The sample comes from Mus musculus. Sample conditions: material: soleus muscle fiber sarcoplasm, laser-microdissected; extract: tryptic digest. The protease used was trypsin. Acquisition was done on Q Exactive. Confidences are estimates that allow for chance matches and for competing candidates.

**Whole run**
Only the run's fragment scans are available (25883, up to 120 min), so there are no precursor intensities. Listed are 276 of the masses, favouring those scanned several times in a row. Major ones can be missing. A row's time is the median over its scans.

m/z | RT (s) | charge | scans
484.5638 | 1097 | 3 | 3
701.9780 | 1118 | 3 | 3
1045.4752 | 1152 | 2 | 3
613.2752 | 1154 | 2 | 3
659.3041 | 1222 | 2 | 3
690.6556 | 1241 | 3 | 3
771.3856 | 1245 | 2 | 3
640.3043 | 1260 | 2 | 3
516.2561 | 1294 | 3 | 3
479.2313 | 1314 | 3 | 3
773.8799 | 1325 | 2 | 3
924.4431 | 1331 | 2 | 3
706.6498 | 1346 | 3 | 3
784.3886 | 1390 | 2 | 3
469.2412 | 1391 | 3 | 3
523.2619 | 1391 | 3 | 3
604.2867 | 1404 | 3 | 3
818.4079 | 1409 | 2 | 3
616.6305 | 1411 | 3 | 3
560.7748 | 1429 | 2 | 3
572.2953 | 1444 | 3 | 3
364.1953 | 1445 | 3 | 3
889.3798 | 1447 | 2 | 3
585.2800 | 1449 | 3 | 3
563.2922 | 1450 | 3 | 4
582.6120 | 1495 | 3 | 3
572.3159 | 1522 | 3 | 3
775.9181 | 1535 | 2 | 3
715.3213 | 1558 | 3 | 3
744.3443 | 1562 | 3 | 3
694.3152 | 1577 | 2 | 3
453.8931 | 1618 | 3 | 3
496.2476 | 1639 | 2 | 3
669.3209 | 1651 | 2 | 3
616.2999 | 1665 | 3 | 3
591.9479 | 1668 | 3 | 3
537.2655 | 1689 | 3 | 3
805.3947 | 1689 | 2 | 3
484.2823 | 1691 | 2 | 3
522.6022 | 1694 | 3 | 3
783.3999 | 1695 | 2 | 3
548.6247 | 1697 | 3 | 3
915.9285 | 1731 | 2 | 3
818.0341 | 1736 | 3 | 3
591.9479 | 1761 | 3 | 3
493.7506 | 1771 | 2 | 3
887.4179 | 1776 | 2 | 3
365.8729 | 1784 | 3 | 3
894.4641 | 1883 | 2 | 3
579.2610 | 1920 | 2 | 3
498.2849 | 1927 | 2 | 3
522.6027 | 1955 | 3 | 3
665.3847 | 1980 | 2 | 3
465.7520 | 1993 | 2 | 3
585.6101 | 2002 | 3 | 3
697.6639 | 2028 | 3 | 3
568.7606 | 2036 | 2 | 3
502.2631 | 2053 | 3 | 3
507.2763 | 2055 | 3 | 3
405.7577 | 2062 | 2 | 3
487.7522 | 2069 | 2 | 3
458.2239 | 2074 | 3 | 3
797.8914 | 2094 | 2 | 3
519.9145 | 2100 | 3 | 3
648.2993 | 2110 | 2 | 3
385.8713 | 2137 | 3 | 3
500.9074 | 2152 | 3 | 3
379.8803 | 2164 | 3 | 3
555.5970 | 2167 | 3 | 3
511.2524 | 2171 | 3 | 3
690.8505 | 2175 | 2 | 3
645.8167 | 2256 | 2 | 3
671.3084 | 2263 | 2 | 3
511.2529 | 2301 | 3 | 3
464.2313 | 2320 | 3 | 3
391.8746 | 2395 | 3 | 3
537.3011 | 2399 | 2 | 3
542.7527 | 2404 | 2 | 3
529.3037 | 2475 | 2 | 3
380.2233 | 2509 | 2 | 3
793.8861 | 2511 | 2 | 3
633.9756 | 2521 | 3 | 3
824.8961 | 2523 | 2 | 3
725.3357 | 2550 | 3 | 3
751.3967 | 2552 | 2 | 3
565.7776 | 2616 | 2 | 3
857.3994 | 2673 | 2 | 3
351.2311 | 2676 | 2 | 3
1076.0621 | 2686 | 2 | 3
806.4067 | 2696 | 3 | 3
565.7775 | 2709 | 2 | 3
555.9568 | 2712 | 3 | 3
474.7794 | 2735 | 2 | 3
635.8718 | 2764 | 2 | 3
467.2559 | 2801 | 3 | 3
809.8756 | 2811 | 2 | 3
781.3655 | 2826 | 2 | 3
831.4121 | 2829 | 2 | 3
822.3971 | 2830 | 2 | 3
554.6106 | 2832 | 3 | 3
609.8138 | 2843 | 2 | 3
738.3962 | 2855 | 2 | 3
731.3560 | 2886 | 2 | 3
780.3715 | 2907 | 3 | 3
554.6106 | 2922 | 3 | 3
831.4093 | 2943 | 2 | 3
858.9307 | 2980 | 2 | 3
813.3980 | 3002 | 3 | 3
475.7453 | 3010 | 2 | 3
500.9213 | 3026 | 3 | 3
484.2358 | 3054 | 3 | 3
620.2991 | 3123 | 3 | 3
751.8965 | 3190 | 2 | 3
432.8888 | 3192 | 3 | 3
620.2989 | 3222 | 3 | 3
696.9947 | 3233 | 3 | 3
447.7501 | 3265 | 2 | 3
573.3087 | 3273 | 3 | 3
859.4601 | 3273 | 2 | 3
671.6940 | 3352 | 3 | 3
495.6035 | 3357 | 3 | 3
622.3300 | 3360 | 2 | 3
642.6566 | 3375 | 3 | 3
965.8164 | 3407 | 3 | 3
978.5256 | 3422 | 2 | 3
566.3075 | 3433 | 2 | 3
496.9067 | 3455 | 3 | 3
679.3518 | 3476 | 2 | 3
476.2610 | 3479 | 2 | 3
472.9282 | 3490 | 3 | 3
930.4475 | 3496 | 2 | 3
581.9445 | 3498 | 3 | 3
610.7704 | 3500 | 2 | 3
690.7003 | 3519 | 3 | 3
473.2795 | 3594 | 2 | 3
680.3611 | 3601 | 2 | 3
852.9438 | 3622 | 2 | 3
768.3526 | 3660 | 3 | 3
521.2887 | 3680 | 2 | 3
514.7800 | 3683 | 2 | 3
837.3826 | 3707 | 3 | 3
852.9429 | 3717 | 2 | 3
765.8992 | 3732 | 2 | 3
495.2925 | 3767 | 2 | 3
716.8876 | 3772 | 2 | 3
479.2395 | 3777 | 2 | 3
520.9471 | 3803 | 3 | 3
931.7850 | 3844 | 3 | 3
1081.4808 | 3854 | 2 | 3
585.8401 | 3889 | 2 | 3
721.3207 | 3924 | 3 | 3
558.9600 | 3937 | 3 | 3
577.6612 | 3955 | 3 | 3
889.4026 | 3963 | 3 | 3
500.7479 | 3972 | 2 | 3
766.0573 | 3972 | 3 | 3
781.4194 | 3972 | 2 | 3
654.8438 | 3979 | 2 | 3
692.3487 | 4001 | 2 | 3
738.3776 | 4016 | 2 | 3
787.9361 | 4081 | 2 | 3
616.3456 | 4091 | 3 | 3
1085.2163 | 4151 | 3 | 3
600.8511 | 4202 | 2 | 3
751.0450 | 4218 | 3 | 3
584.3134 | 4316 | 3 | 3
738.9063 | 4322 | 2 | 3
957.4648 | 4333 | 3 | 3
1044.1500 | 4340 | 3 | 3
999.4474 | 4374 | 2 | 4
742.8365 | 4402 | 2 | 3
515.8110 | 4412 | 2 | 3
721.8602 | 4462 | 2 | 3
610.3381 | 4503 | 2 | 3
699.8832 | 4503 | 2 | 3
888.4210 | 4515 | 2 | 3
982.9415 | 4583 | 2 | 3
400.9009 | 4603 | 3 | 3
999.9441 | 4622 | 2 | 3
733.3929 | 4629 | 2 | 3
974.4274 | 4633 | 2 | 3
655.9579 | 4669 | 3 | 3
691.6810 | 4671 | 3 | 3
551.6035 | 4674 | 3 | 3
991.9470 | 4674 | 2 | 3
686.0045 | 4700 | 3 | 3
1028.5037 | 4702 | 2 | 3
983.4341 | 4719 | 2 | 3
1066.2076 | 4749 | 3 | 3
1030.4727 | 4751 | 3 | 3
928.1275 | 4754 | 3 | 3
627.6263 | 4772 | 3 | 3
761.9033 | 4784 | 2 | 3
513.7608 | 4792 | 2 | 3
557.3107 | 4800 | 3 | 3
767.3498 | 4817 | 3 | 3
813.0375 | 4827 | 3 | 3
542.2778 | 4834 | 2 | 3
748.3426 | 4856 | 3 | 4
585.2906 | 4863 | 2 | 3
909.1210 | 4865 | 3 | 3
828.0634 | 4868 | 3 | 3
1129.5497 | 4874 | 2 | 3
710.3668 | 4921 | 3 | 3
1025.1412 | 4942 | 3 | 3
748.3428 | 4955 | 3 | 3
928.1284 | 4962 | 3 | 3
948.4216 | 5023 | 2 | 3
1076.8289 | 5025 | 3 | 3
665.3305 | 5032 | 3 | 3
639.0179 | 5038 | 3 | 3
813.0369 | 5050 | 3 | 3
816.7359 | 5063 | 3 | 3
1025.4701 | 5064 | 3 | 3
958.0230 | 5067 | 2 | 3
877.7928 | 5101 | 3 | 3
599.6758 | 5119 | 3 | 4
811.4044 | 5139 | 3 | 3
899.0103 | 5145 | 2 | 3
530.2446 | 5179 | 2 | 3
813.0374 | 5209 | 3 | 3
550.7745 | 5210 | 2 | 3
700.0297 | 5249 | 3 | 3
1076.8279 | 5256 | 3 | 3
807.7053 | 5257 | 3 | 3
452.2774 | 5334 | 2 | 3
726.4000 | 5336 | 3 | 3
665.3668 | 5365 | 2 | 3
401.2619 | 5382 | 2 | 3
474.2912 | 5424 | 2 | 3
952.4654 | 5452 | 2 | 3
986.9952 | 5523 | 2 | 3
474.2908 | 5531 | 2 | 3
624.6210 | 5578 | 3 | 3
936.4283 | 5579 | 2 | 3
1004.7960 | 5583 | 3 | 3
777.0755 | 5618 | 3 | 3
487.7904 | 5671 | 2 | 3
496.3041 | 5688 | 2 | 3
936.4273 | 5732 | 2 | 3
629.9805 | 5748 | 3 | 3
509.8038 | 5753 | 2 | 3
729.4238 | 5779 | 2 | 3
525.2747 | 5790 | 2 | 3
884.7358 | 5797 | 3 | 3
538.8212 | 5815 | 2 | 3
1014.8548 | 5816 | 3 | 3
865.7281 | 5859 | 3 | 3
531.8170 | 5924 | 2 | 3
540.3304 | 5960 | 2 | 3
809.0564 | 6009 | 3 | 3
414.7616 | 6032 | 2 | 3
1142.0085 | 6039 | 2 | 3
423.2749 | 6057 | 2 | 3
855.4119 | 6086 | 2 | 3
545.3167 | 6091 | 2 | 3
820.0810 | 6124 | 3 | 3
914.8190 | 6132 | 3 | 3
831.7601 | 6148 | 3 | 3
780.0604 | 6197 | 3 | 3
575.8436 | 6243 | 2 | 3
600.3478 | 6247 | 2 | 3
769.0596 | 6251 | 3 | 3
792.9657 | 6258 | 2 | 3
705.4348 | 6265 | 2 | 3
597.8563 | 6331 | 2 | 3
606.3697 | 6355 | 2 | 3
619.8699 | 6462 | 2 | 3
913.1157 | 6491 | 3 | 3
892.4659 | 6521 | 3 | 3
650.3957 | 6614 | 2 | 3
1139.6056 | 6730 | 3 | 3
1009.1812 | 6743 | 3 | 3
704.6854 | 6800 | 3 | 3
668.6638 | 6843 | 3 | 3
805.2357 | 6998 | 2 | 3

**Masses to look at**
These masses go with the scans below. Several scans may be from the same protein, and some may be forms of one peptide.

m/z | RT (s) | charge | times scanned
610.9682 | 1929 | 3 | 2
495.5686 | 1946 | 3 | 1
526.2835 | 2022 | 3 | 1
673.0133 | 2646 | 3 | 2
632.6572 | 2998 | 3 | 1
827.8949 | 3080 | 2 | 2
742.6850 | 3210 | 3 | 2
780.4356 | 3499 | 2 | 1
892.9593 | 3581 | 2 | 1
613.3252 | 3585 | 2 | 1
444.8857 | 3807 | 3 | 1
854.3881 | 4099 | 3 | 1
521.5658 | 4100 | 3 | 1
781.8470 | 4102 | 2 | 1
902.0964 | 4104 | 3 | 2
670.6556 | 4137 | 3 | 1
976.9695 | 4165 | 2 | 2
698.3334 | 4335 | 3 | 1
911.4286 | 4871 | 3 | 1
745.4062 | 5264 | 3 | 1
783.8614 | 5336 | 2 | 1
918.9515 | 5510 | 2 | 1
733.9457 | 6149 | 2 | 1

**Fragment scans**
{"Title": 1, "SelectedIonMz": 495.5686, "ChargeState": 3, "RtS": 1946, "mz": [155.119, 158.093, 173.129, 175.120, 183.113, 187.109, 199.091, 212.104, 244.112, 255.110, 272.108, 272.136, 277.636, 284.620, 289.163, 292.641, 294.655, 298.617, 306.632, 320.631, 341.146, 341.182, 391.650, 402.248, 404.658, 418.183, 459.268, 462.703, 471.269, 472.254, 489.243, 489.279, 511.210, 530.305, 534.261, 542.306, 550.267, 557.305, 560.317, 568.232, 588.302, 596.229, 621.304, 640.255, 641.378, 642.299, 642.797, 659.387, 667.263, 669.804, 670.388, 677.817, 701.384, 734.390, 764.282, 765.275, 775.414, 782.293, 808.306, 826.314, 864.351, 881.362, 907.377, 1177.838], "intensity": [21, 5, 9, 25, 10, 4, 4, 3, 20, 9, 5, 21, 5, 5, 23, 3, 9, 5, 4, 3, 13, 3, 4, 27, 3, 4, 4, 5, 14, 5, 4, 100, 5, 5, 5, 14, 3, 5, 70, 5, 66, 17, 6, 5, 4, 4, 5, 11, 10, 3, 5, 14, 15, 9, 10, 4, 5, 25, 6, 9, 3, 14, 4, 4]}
Assigned peaks: y1-NH3 158.093, y1 175.120, b2-NH3 183.113, y2-NH3 272.136, y2 289.163, b6++ 320.631, y3 402.248, b8-H2O++ 404.658, y4-H2O 471.269, y4-NH3 472.254, y4 489.279, b5 511.210, y5-H2O 542.306, y5 560.317, b6 640.255, y6-H2O 641.378, y6 659.387, y13-H2O++ 669.804, b8-H2O 808.306, b8 826.314, b9-H2O 907.377
Putative IDs: {"KATDAEADVASLNR and an aluminium ion in place of three protons (+23.958 Da), position not fixed by the fragments": 0.90}
Protein: Tropomyosin alpha-1 chain (Tpm1, P58771) (or a close relative)

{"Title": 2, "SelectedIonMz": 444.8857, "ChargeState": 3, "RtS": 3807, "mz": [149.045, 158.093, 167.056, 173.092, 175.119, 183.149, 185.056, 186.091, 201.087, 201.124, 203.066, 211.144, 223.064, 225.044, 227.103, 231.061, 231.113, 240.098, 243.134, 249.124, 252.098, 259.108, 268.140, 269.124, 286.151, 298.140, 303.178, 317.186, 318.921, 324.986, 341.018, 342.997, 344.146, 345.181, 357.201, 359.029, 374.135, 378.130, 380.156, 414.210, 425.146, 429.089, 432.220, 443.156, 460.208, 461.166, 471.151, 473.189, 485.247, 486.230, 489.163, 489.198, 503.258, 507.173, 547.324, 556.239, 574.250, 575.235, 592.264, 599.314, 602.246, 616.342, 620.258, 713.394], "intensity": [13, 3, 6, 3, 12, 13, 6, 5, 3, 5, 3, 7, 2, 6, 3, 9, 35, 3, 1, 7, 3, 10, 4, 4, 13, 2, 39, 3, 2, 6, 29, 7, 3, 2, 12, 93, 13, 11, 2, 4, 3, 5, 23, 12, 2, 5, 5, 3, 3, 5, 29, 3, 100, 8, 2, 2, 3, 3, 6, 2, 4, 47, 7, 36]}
Assigned peaks: y1-NH3 158.093, internal AE-CO 173.092, y1 175.119, internal LP-CO 183.149, internal AE 201.087, internal DD-CO 203.066, internal LP 211.144, internal DD 231.061, a2 249.124, b2-H2O 259.108, y2-NH3 286.151, y2 303.178, internal DDL 344.146, y6++ 357.201, b3-H2O 374.135, internal FDD 378.130, y3-H2O 414.210, y3 432.220, y4-H2O 485.247, y4-NH3 486.230, b4-H2O 489.163, y4 503.258, b4 507.173, a5 592.264, y5-NH3 599.314, b5-H2O 602.246, y5 616.342, b5 620.258, y6 713.394
Putative IDs: {"EFDDLPLAEQR": 0.99}
Protein: Sarcoplasmic/endoplasmic reticulum calcium ATPase 1 (Atp2a1, Q8R429)

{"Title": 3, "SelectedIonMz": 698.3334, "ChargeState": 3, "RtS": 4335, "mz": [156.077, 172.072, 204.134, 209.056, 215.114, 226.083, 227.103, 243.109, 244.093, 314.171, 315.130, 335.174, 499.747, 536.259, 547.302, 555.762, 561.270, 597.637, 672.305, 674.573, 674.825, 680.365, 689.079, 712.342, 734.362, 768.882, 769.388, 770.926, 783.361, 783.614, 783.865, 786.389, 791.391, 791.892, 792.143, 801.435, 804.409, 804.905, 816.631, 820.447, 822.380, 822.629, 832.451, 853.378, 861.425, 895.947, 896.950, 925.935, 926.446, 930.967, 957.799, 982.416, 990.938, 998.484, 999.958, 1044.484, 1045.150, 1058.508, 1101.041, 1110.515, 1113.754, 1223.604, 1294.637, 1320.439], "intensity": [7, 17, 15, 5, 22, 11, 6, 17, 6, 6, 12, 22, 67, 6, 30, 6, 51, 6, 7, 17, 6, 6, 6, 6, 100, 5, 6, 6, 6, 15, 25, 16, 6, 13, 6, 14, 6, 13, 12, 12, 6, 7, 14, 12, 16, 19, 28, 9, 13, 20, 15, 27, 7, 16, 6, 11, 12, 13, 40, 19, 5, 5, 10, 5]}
Assigned peaks: b1 172.072, y2 204.134, a2 215.114, b2-NH3 226.083, b2 243.109, internal AIE 314.171, internal AEN 315.130, y3 335.174, y9++ 555.762, y5 561.270, y6-H2O 672.305, y12++ 712.342, y13++ 768.882, y13++ M+1 769.388, y14++ 804.409, y7 853.378, y15++ 861.425, y16++ 925.935, y8 982.416, y9 1110.515, y10 1223.604, y11 1294.637
Putative IDs: {"[+57.0215]-NAENAIEALKEYEPEMGK": 0.80}
Protein: Sarcoplasmic/endoplasmic reticulum calcium ATPase 1 (Atp2a1, Q8R429) (or a close relative), if the peptide is right

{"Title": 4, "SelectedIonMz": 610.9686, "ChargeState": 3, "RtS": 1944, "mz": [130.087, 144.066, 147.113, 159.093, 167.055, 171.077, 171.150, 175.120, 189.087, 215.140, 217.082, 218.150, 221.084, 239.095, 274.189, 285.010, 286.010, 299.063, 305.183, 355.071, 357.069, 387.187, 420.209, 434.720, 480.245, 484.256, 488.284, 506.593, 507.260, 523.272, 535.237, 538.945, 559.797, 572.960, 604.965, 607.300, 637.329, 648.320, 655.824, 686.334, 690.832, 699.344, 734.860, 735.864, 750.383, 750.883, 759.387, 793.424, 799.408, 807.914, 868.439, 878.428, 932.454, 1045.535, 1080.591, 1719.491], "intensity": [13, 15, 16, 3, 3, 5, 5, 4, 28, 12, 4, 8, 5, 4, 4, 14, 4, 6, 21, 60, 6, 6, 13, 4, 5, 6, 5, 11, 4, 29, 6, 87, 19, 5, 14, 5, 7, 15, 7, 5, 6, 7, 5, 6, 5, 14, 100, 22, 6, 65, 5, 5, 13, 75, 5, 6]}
Assigned peaks: y1-NH3 130.087, y1 147.113, a2 189.087, b2 217.082, y2 218.150, y3 305.183, y4 420.209, y13+++ 506.593, y5 535.237, y14+++ 538.945, prec-H2O+++ 604.965, y6 648.320, y13-H2O++ 750.383, y13++ 759.387, y14++ 807.914, y8 878.428
Putative IDs: {"DTPPKREEMVLDDSAK": 0.99}
Protein: Sarcoplasmic/endoplasmic reticulum calcium ATPase 1 (Atp2a1, Q8R429)

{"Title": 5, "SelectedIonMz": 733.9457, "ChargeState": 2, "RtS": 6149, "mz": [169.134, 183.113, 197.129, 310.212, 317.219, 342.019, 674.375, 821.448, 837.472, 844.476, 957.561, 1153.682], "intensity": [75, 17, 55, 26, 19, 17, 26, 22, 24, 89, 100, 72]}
Assigned peaks: internal PV-CO 169.134, b2-H2O 183.113, internal PV 197.129, internal LPV 310.212, y5 674.375, y7 844.476, y8 957.561, y10 1153.682
Putative IDs: {"ISLPVIGLDE[+57.0215]LLK": 0.15, "ISLPVIGLDELLK[+57.0215]": 0.10, "ISLPVIGLD[+57.0215]ELLK": 0.10}
Protein: Sarcoplasmic/endoplasmic reticulum calcium ATPase 1 (Atp2a1, Q8R429), if the peptide is right

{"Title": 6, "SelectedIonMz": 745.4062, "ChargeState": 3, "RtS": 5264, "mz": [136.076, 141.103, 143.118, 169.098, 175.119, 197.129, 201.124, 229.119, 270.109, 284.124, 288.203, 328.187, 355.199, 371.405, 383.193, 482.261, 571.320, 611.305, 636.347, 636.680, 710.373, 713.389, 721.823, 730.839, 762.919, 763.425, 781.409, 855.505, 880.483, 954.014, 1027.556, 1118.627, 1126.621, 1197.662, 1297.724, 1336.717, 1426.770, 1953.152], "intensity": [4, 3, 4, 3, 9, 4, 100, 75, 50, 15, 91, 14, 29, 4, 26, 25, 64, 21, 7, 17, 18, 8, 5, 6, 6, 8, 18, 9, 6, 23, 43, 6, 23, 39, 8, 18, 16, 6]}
Assigned peaks: internal PA-CO 141.103, internal PA 169.098, y1 175.119, internal VP 197.129, a2 201.124, b2 229.119, internal PGD 270.109, internal PAD 284.124, y2 288.203, b3 328.187, internal PGDI 383.193, b5 482.261, y5 571.320, internal PGDIVE 611.305, y18+++ 636.347, b7 710.373, y13++ 713.389, y14++ 762.919, y14++ M+1 763.425, y7 855.505, y18++ 954.014, y9 1027.556, y10 1126.621, y11 1197.662
Putative IDs: {"DIVPGDIVEVAVGDK[+57.0215]VPADIR": 0.35, "DIVPGDIVEVAVGDK[+57.0215]VPADLR": 0.35}
Protein: Sarcoplasmic/endoplasmic reticulum calcium ATPase 1 (Atp2a1, Q8R429) (or a close relative), if the peptide is right

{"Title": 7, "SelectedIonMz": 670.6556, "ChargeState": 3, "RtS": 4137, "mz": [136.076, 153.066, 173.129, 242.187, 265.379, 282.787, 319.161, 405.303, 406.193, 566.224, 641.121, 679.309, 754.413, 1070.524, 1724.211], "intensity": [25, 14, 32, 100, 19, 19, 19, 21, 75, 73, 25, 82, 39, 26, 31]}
Assigned peaks: a2 173.129, y2 319.161, y3 406.193, y4 566.224, y5 679.309
Putative IDs: {"SLPSVETLGC[+57.0215]TSVIC[+57.0215]SD[+57.0215]K": 0.35, "SLPSVETLGC[+57.0215]TSVIC[+57.0215]SDK[+57.0215]": 0.05}
Protein: Sarcoplasmic/endoplasmic reticulum calcium ATPase 1 (Atp2a1, Q8R429) (or a close relative), if the peptide is right

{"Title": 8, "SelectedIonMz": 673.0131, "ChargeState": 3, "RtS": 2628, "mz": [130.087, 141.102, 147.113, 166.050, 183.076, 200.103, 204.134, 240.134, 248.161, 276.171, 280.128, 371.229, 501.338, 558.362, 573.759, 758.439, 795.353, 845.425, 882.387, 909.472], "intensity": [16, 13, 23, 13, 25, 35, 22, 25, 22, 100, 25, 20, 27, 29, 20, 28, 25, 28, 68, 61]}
Assigned peaks: y1-NH3 130.087, y1 147.113, b2-NH3 183.076, b2 200.103, y3-NH3 371.229, y4 501.338, b9++ 573.759, y6 758.439, y13++ 845.425, y14++ 909.472
Putative IDs: {"AQKDEEK[+57.0215]MEIQEIQLK": 0.05, "AQKDE[+57.0215]EKMEIQEIQLK": 0.05, "AQKDEE[+57.0215]KMEIQEIQLK": 0.05, "AQKDEEKME[+57.0215]IQEIQLK": 0.05}
Protein: Tropomyosin alpha-1 chain (Tpm1, P58771), if the peptide is right

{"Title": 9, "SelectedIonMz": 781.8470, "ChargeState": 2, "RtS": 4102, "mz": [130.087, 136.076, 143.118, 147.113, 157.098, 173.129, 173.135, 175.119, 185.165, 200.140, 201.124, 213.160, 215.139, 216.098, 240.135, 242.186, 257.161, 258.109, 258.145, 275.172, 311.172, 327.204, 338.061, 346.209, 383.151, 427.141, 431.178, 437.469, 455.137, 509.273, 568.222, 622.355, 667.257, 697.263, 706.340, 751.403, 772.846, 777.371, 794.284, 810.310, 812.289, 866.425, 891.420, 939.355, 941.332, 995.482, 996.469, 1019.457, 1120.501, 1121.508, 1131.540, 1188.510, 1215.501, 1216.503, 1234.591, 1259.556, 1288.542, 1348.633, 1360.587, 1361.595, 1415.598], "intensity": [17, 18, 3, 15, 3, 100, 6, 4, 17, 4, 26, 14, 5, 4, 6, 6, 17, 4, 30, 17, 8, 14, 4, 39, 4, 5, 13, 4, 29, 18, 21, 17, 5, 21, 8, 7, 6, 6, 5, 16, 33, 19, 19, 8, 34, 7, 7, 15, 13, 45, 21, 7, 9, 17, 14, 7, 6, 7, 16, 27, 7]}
Assigned peaks: y1-NH3 130.087, immonium Y 136.076, y1 147.113, a2 173.129, b2 201.124, y2-H2O 257.161, y2-NH3 258.145, y2 275.172, y3 346.209, a4 427.141, b4 455.137, y4 509.273, b5 568.222, y5 622.355, b6 697.263, y6 751.403, prec-H2O++ 772.846, b7-H2O 794.284, b7 812.289, y7 866.425, b8 941.332
Putative IDs: {"SIDDLEDELYAQK with an aluminium ion in place of three protons (+23.958 Da); the site is not settled": 0.90}
Protein: Tropomyosin alpha-1 chain (Tpm1, P58771)

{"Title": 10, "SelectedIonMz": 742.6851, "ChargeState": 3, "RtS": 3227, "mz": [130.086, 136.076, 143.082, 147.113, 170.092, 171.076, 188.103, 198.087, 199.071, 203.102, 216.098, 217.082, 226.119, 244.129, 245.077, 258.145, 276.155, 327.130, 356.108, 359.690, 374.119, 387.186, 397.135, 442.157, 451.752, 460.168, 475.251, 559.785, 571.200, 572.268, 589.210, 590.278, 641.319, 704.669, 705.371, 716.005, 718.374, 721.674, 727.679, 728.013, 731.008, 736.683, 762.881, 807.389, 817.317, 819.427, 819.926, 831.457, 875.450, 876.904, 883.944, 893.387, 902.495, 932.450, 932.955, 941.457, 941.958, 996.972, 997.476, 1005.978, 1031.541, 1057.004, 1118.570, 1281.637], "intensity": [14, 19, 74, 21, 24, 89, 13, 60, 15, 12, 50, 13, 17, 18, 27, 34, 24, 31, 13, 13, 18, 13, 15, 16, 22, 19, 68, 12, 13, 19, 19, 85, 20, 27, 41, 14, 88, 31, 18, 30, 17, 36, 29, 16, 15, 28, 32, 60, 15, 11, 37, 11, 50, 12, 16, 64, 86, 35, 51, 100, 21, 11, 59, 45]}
Assigned peaks: y1-NH3 130.086, immonium Y 136.076, y1 147.113, a2 188.103, b2-H2O 198.087, internal SE-H2O 199.071, b2 216.098, internal SE 217.082, internal DK 244.129, internal ED 245.077, y2-H2O 258.145, y2 276.155, b3-H2O 327.130, internal EDE-H2O 356.108, y6++ 359.690, internal EDE 374.119, y3-NH3 387.186, b4-H2O 442.157, y8++ 451.752, b4 460.168, y4 475.251, y10++ 559.785, b5-H2O 571.200, y5-H2O 572.268, b5 589.210, y5 590.278, y11++ 641.319, y18+++ 704.669, y12++ 705.371, y6 718.374, prec-H2O+++ 736.683, y13++ 762.881, b7 817.317, y14++ 819.427, y14++ M+1 819.926, y7 831.457, y15++ 883.944, y8 902.495, y16-H2O++ 932.450, y16-H2O++ M+1 932.955, y16++ 941.457, y16++ M+1 941.958, y17-H2O++ 996.972, y17-H2O++ M+1 997.476, y17++ 1005.978, y9 1031.541, y10 1118.570, y11 1281.637
Putative IDs: {"[+57.0215]-GTEDELDKYSEALKDAQEK": 0.65}
Protein: Tropomyosin alpha-1 chain (Tpm1, P58771) (or a close relative), if the peptide is right

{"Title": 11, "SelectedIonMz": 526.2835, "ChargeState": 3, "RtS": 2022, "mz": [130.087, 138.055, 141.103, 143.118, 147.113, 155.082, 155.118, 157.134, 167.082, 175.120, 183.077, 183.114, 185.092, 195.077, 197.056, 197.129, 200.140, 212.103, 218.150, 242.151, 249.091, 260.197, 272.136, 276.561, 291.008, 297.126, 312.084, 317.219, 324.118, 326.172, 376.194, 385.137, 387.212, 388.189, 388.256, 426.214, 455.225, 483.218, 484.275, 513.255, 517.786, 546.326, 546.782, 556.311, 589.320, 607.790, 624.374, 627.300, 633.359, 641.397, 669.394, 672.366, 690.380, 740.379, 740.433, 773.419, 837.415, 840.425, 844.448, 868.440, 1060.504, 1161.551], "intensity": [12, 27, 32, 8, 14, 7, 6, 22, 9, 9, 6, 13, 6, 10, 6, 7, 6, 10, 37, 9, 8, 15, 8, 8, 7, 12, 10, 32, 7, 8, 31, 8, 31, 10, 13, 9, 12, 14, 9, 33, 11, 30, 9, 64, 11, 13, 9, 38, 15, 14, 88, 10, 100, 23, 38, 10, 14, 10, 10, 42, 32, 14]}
Assigned peaks: y1-NH3 130.087, y1 147.113, b3-NH3++ 185.092, y2-H2O 200.140, y2 218.150, internal GIA 242.151, y3 317.219, y4 388.256, y6 546.326, b5 556.311, y7 633.359, a6 641.397, b6 669.394, y8-H2O 672.366, y8 690.380, b7 740.433, y9-CH4SO 773.419, y9 837.415, y10-CH4SO 844.448
Putative IDs: {"[+57.0215]-KAEIGIAM[+15.9949]GSGTAVAK": 0.65}
Protein: Sarcoplasmic/endoplasmic reticulum calcium ATPase 1 (Atp2a1, Q8R429) (or a close relative), if the peptide is right

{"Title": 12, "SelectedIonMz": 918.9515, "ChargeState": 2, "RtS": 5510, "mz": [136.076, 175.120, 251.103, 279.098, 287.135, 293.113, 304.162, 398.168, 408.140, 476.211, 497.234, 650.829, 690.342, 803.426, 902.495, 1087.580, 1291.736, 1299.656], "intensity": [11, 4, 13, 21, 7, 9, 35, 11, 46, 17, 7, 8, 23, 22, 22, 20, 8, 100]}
Assigned peaks: none made
Putative IDs: none found

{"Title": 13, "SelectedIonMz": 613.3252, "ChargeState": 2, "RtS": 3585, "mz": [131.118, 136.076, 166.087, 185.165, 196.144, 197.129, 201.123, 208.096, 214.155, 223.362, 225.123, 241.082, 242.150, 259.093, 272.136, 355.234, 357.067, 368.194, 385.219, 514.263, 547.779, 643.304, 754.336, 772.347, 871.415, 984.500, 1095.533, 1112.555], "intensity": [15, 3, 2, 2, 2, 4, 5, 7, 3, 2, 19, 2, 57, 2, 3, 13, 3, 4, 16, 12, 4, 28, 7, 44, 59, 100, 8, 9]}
Assigned peaks: a2 214.155, b2-NH3 225.123, internal EE-H2O 241.082, b2 242.150, internal EE 259.093, y2 272.136, b3 355.234, y3-NH3 368.194, y3 385.219, y4 514.263, y9-H2O++ 547.779, y5 643.304, y6-H2O 754.336, y6 772.347, y7 871.415, y8 984.500, y9-NH3 1095.533, y9 1112.555
Putative IDs: {"IQLVEEELD[-18.0106]R": 0.85}
Protein: Tropomyosin alpha-1 chain (Tpm1, P58771) (or a close relative)

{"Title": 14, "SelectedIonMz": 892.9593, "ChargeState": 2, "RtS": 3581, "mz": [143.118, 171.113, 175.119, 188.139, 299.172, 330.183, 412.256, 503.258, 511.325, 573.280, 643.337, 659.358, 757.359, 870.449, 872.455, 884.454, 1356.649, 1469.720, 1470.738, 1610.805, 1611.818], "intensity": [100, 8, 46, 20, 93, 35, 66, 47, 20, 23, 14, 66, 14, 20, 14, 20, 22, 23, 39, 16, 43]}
Assigned peaks: a1 143.118, b1 171.113, y1 175.119, b2 299.172, b3 412.256, y4 503.258, b4 511.325, y9++ 573.280, y5 659.358, y6-NH3 757.359, y7-NH3 870.449, prec-NH3++ 884.454, y11-NH3 1356.649, y12-NH3 1469.720, b13 1610.805
Putative IDs: {"[+57.0215]-IQLVEEELDRAQER": 0.90}
Protein: Tropomyosin alpha-1 chain (Tpm1, P58771) (or a close relative)

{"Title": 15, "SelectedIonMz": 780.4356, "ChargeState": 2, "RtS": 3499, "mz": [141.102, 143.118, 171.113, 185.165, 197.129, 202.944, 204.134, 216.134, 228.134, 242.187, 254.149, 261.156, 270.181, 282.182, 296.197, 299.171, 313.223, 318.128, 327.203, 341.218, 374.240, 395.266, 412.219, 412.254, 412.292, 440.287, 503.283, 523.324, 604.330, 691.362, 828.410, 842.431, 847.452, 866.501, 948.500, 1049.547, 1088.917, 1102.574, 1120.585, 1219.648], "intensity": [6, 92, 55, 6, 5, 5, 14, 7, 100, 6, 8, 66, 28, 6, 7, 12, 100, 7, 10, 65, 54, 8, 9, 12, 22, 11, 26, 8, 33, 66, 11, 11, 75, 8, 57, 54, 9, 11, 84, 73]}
Assigned peaks: none made
Putative IDs: unknown

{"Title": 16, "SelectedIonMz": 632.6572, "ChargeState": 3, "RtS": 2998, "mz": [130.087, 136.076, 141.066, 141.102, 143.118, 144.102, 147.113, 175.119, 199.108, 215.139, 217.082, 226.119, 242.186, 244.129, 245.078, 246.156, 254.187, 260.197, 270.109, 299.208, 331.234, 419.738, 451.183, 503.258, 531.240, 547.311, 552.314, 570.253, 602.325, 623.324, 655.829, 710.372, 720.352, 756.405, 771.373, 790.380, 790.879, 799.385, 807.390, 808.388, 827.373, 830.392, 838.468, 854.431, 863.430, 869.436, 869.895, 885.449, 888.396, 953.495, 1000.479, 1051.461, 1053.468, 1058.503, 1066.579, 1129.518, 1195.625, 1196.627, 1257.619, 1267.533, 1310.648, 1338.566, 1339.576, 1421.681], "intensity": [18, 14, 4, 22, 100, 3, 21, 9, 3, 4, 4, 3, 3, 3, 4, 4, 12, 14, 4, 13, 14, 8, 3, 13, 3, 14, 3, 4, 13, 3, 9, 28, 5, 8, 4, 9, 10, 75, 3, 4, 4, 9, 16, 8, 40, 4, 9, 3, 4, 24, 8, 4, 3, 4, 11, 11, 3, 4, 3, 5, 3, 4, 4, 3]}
Assigned peaks: y1-NH3 130.087, immonium Y 136.076, b2-H2O++ 141.102, a1 143.118, y1 147.113, internal SE 217.082, y2-H2O 242.186, internal DK 244.129, internal ED 245.078, y2 260.197, b2 299.208, y3 331.234, y7++ 419.738, internal YSEA 451.183, y5 547.311, y11++ 655.829, y6 710.372, y12++ 720.352, y14-H2O++ 790.380, y14-H2O++ M+1 790.879, y14++ 799.385, b7 830.392, y7 838.468, y15-H2O++ 854.431, y15++ 863.430, y8 953.495, b9 1058.503, y9 1066.579, y10 1195.625, y10 M+1 1196.627, y11 1310.648, y12-H2O 1421.681
Putative IDs: {"[+57.0215]-LKGTEDELDKYSEALK": 0.70}
Protein: Tropomyosin alpha-1 chain (Tpm1, P58771) (or a close relative), if the peptide is right

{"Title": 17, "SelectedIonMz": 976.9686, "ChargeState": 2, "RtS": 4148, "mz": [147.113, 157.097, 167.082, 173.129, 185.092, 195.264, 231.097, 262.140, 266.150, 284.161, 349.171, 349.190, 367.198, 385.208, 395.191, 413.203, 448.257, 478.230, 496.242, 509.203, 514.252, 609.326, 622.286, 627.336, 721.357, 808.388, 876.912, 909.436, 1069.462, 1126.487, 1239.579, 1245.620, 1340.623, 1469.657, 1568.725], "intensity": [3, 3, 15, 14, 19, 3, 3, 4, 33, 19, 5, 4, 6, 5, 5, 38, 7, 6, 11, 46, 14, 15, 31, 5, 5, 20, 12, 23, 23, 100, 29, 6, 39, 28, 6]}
Assigned peaks: y1 147.113, internal PS-CO 157.097, internal PS-H2O 167.082, a2 173.129, internal PS 185.092, internal ET 231.097, y2 262.140, internal PSV-H2O 266.150, internal PSV 284.161, y3 349.171, b4-H2O 367.198, b4 385.208, internal PSVE 413.203, y4 509.203, internal PSVET 514.252, y5 622.286, internal PSVETL 627.336, y6 721.357, y7 808.388, y16++ 876.912, y8 909.436, y9 1069.462, y10 1126.487, y11 1239.579, y12 1340.623, y13 1469.657, y14 1568.725
Putative IDs: {"SLPSVETLGC[+57.0215]TSVIC[+57.0215]SDK": 0.99}
Protein: Sarcoplasmic/endoplasmic reticulum calcium ATPase 1 (Atp2a1, Q8R429) (or a close relative)

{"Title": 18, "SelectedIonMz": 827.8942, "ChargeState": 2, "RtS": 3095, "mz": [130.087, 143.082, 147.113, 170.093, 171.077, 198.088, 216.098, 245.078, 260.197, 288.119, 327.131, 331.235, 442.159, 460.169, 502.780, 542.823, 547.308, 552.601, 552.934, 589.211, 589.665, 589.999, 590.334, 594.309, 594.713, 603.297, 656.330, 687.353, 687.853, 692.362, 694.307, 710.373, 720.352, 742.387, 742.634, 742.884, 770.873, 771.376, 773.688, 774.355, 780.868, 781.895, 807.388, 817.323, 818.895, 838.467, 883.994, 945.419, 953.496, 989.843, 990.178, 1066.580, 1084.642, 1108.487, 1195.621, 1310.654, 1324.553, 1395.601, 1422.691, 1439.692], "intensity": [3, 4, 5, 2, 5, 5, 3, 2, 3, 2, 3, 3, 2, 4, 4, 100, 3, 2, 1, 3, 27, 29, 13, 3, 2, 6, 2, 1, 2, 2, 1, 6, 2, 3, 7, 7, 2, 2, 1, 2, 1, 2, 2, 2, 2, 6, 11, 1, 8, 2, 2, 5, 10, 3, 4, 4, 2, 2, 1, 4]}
Assigned peaks: y1-NH3 130.087, y1 147.113, b2-H2O 198.088, b2 216.098, y2 260.197, internal SEA 288.119, b3-H2O 327.131, y3 331.235, b4-H2O 442.159, b4 460.169, y5 547.308, b5 589.211, y6-H2O 692.362, y6 710.373, y12++ 720.352, y13++ 770.873, y13++ M+1 771.376, b7 817.323, prec-H2O++ 818.895, y7 838.467, b8 945.419, y8 953.496, y9 1066.580, b9 1108.487, y10 1195.621, y11 1310.654, b11 1324.553, b12 1395.601, y12 1439.692
Putative IDs: {"[+57.0215]-GTEDELDKYSEALK": 0.85}
Protein: Tropomyosin alpha-1 chain (Tpm1, P58771) (or a close relative)

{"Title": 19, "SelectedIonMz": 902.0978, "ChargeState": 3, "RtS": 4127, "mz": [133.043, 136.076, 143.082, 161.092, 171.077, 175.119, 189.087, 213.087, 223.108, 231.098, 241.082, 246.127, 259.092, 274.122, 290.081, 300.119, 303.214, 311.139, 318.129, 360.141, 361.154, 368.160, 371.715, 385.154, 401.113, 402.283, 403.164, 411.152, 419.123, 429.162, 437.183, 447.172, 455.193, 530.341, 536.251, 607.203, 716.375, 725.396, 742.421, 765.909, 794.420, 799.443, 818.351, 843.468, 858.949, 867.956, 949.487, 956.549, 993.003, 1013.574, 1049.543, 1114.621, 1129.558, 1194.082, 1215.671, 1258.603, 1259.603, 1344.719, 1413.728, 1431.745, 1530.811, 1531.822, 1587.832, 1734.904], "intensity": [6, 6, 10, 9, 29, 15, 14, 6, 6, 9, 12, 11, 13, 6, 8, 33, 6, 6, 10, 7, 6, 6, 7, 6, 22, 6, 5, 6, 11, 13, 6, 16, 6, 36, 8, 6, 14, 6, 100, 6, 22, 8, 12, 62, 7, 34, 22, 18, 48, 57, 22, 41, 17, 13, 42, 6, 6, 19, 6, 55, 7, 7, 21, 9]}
Assigned peaks: immonium C(cam) 133.043, immonium Y 136.076, a2 161.092, b2-H2O 171.077, y1 175.119, b2 189.087, internal PD 213.087, internal TE 231.098, internal EE-H2O 241.082, internal C[+57.0215]L-CO 246.127, internal EE 259.092, internal C[+57.0215]L 274.122, internal EC[+57.0215] 290.081, b3-H2O 300.119, y2 303.214, internal YF 311.139, b3 318.129, internal TEE 360.141, internal C[+57.0215]LS 361.154, internal YFG 368.160, y6++ 371.715, internal EC[+57.0215]L-H2O 385.154, internal EEC[+57.0215]-H2O 401.113, y3 402.283, internal EC[+57.0215]L 403.164, internal EEC[+57.0215] 419.123, b4-H2O 429.162, b4 447.172, internal SYFG 455.193, y4 530.341, b5 607.203, y13++ 716.375, y6-NH3 725.396, y6 742.421, y14++ 765.909, y15++ 794.420, y7 843.468, y16-H2O++ 858.949, y16++ 867.956, y17++ 949.487, y8 956.549, y18++ 993.003, y9 1013.574, y19++ 1049.543, y10 1114.621, y20++ 1129.558, y21++ 1194.082, y11 1215.671, y22++ 1258.603, y12 1344.719, y13-H2O 1413.728, y13 1431.745, y14 1530.811, y14 M+1 1531.822, y15 1587.832, y16 1734.904
Putative IDs: {"STEEC[+57.0215]LSYFGVSETTGLTPDQVKR": 0.99}
Protein: Sarcoplasmic/endoplasmic reticulum calcium ATPase 1 (Atp2a1, Q8R429)

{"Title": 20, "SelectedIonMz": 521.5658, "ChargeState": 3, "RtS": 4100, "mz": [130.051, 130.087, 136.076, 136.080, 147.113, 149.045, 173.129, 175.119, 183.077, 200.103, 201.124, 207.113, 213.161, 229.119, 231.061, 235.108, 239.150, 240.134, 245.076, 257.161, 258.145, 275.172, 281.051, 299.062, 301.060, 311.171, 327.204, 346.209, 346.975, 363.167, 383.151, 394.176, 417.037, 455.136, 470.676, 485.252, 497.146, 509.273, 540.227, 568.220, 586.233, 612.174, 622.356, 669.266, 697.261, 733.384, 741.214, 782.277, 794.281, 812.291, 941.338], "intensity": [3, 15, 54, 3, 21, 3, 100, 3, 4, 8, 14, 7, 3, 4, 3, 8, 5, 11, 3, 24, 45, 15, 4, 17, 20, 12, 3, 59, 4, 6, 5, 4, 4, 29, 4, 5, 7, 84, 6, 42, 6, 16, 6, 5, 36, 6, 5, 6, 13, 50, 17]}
Same neutral mass as scan 9, in a different charge state and at about the same time. Recurring here: that scan's b6, b7, b8, y1, y2, y3, y4 and y5.
Assigned peaks: y1-NH3 130.087, immonium Y 136.076, y1 147.113, a2 173.129, internal AQ 200.103, b2 201.124, internal YA-CO 207.113, internal DL 229.119, internal YA 235.108, internal ED 245.076, y2-H2O 257.161, y2-NH3 258.145, y2 275.172, y3 346.209, internal YAQ 363.167, b4 455.136, internal D[+23.9581]DLE 497.146, y4 509.273, a5 540.227, b5 568.220, y5 622.356, a6 669.266, b6 697.261, y6-H2O 733.384, b7-H2O 794.281, b7 812.291, b8 941.338
Putative IDs: {"SIDDLEDELYAQK plus an aluminium ion in place of three protons (+23.958 Da), site not determined": 0.90}
Protein: Tropomyosin alpha-1 chain (Tpm1, P58771)

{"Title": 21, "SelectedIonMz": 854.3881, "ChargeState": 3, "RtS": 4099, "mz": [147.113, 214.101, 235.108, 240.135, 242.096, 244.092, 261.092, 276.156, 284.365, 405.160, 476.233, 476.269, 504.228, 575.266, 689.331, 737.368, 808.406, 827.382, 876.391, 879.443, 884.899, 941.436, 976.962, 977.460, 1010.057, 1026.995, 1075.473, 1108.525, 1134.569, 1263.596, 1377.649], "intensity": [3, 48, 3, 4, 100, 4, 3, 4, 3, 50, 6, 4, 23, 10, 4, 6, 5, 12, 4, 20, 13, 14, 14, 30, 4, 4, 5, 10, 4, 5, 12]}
Assigned peaks: none made
Putative IDs: unknown

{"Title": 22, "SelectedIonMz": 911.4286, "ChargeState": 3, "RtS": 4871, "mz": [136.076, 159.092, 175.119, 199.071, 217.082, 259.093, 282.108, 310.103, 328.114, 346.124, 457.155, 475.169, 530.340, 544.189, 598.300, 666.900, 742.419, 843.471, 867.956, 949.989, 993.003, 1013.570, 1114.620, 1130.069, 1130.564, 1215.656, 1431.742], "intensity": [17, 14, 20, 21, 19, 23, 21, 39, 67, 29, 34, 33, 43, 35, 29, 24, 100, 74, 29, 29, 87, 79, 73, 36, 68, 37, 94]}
Relative to scan 19, the neutral mass is about 27.99 Da heavier. Shared peaks include that scan's y6, y7, y9, y10, y11, y13, y16++ and y18++. Moved by the same mass: scan 19's b2 to 217.082, b3 to 346.124, b4 to 475.169.
Assigned peaks: immonium Y 136.076, y1 175.119, b2-H2O 199.071, b2 217.082, internal EE 259.093, b3-H2O 328.114, b3 346.124, b4-H2O 457.155, b4 475.169, y4 530.340, y6 742.419, y7 843.471, y16++ 867.956, y18++ 993.003, y9 1013.570, y10 1114.620, y11 1215.656, y13 1431.742
Putative IDs: {"[+27.9949]-STEEC[+57.0215]LSYFGVSETTGLTPDQVKR": 0.80, "S[+27.9949]TEEC[+57.0215]LSYFGVSETTGLTPDQVKR": 0.05, "ST[+27.9949]EEC[+57.0215]LSYFGVSETTGLTPDQVKR": 0.05}
Protein: Sarcoplasmic/endoplasmic reticulum calcium ATPase 1 (Atp2a1, Q8R429)

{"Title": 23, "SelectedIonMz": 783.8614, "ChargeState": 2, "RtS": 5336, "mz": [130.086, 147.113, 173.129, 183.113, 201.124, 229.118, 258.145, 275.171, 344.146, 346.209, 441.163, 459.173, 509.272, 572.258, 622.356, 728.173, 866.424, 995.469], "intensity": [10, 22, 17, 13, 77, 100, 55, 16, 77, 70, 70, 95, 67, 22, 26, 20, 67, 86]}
Compared with scan 9, the neutral mass is about 4.03 Da heavier. Recurring here: scan 9's y1, y2, y3, y4, y5 and y7. Moved by the same mass: scan 9's b4 to 459.173, b5 to 572.258.
Assigned peaks: y1-NH3 130.086, y1 147.113, a2 201.124, b2 229.118, y2-NH3 258.145, y2 275.171, b3 344.146, y3 346.209, b4-H2O 441.163, b4 459.173, y4 509.272, b5 572.258, y5 622.356, y7 866.424, y8 995.469
Putative IDs: {"[+27.9949]-SIDDLEDELYAQK": 0.85}
Protein: Tropomyosin alpha-1 chain (Tpm1, P58771)

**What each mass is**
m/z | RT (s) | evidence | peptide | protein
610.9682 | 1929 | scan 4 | DTPPKREEMVLDDSAK | Atp2a1
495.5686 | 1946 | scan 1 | KATDAEADVASLNR with an aluminium ion in place of three protons (+23.958 Da) (unlocalised) | Tpm1 (or a close relative)
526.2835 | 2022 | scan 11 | [+57.0215]-KAEIGIAM[+15.9949]GSGTAVAK (uncertain) | Atp2a1 (or a close relative), if the peptide is right
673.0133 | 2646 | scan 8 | AQKDEEK[+57.0215]MEIQEIQLK (only a guess) | Tpm1, if the peptide is right
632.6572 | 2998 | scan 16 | [+57.0215]-LKGTEDELDKYSEALK (uncertain) | Tpm1 (or a close relative), if the peptide is right
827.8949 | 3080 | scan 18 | [+57.0215]-GTEDELDKYSEALK | Tpm1 (or a close relative)
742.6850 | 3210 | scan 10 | [+57.0215]-GTEDELDKYSEALKDAQEK (uncertain) | Tpm1 (or a close relative), if the peptide is right
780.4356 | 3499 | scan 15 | not assigned | -
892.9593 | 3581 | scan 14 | [+57.0215]-IQLVEEELDRAQER | Tpm1 (or a close relative)
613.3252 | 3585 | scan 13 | IQLVEEELD[-18.0106]R | Tpm1 (or a close relative)
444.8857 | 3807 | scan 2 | EFDDLPLAEQR | Atp2a1
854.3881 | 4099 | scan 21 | not assigned | -
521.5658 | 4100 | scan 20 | SIDDLEDELYAQK, carrying an aluminium ion in place of three protons (+23.958 Da) at an undetermined site | Tpm1
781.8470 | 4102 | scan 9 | SIDDLEDELYAQK, carrying an aluminium ion in place of three protons (+23.958 Da) at an undetermined site | Tpm1
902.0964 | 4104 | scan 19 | STEEC[+57.0215]LSYFGVSETTGLTPDQVKR | Atp2a1
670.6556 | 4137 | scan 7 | SLPSVETLGC[+57.0215]TSVIC[+57.0215]SD[+57.0215]K (only a guess) | Atp2a1 (or a close relative), if the peptide is right
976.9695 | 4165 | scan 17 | SLPSVETLGC[+57.0215]TSVIC[+57.0215]SDK | Atp2a1 (or a close relative)
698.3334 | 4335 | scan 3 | [+57.0215]-NAENAIEALKEYEPEMGK (uncertain) | Atp2a1 (or a close relative), if the peptide is right
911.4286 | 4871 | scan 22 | [+27.9949]-STEEC[+57.0215]LSYFGVSETTGLTPDQVKR (site uncertain) | Atp2a1
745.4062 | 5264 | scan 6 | DIVPGDIVEVAVGDK[+57.0215]VPADIR (only a guess) | Atp2a1 (or a close relative), if the peptide is right
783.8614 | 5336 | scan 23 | [+27.9949]-SIDDLEDELYAQK | Tpm1
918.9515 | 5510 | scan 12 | not assigned | -
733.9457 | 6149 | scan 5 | ISLPVIGLDE[+57.0215]LLK (only a guess) | Atp2a1, if the peptide is right

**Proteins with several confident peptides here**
- Scans 1, 9, 13, 14, 18, 20 and 23: 5 peptides of Tropomyosin alpha-1 chain (Tpm1, P58771). These scans cover residues 52-65, 77-90, 92-105 and 252-264 of its 284 residues. 4 of the peptides could also come from a close relative. Scans 8, 10 and 16 may belong here too.
- Scans 2, 4, 17, 19 and 22: 4 peptides of Sarcoplasmic/endoplasmic reticulum calcium ATPase 1 (Atp2a1, Q8R429). These scans cover residues 8-31, 335-352, 568-583 and 657-667 of its 994 residues. 1 of the peptides could also come from a close relative. Scans 3, 5, 6, 7 and 11 may belong here too.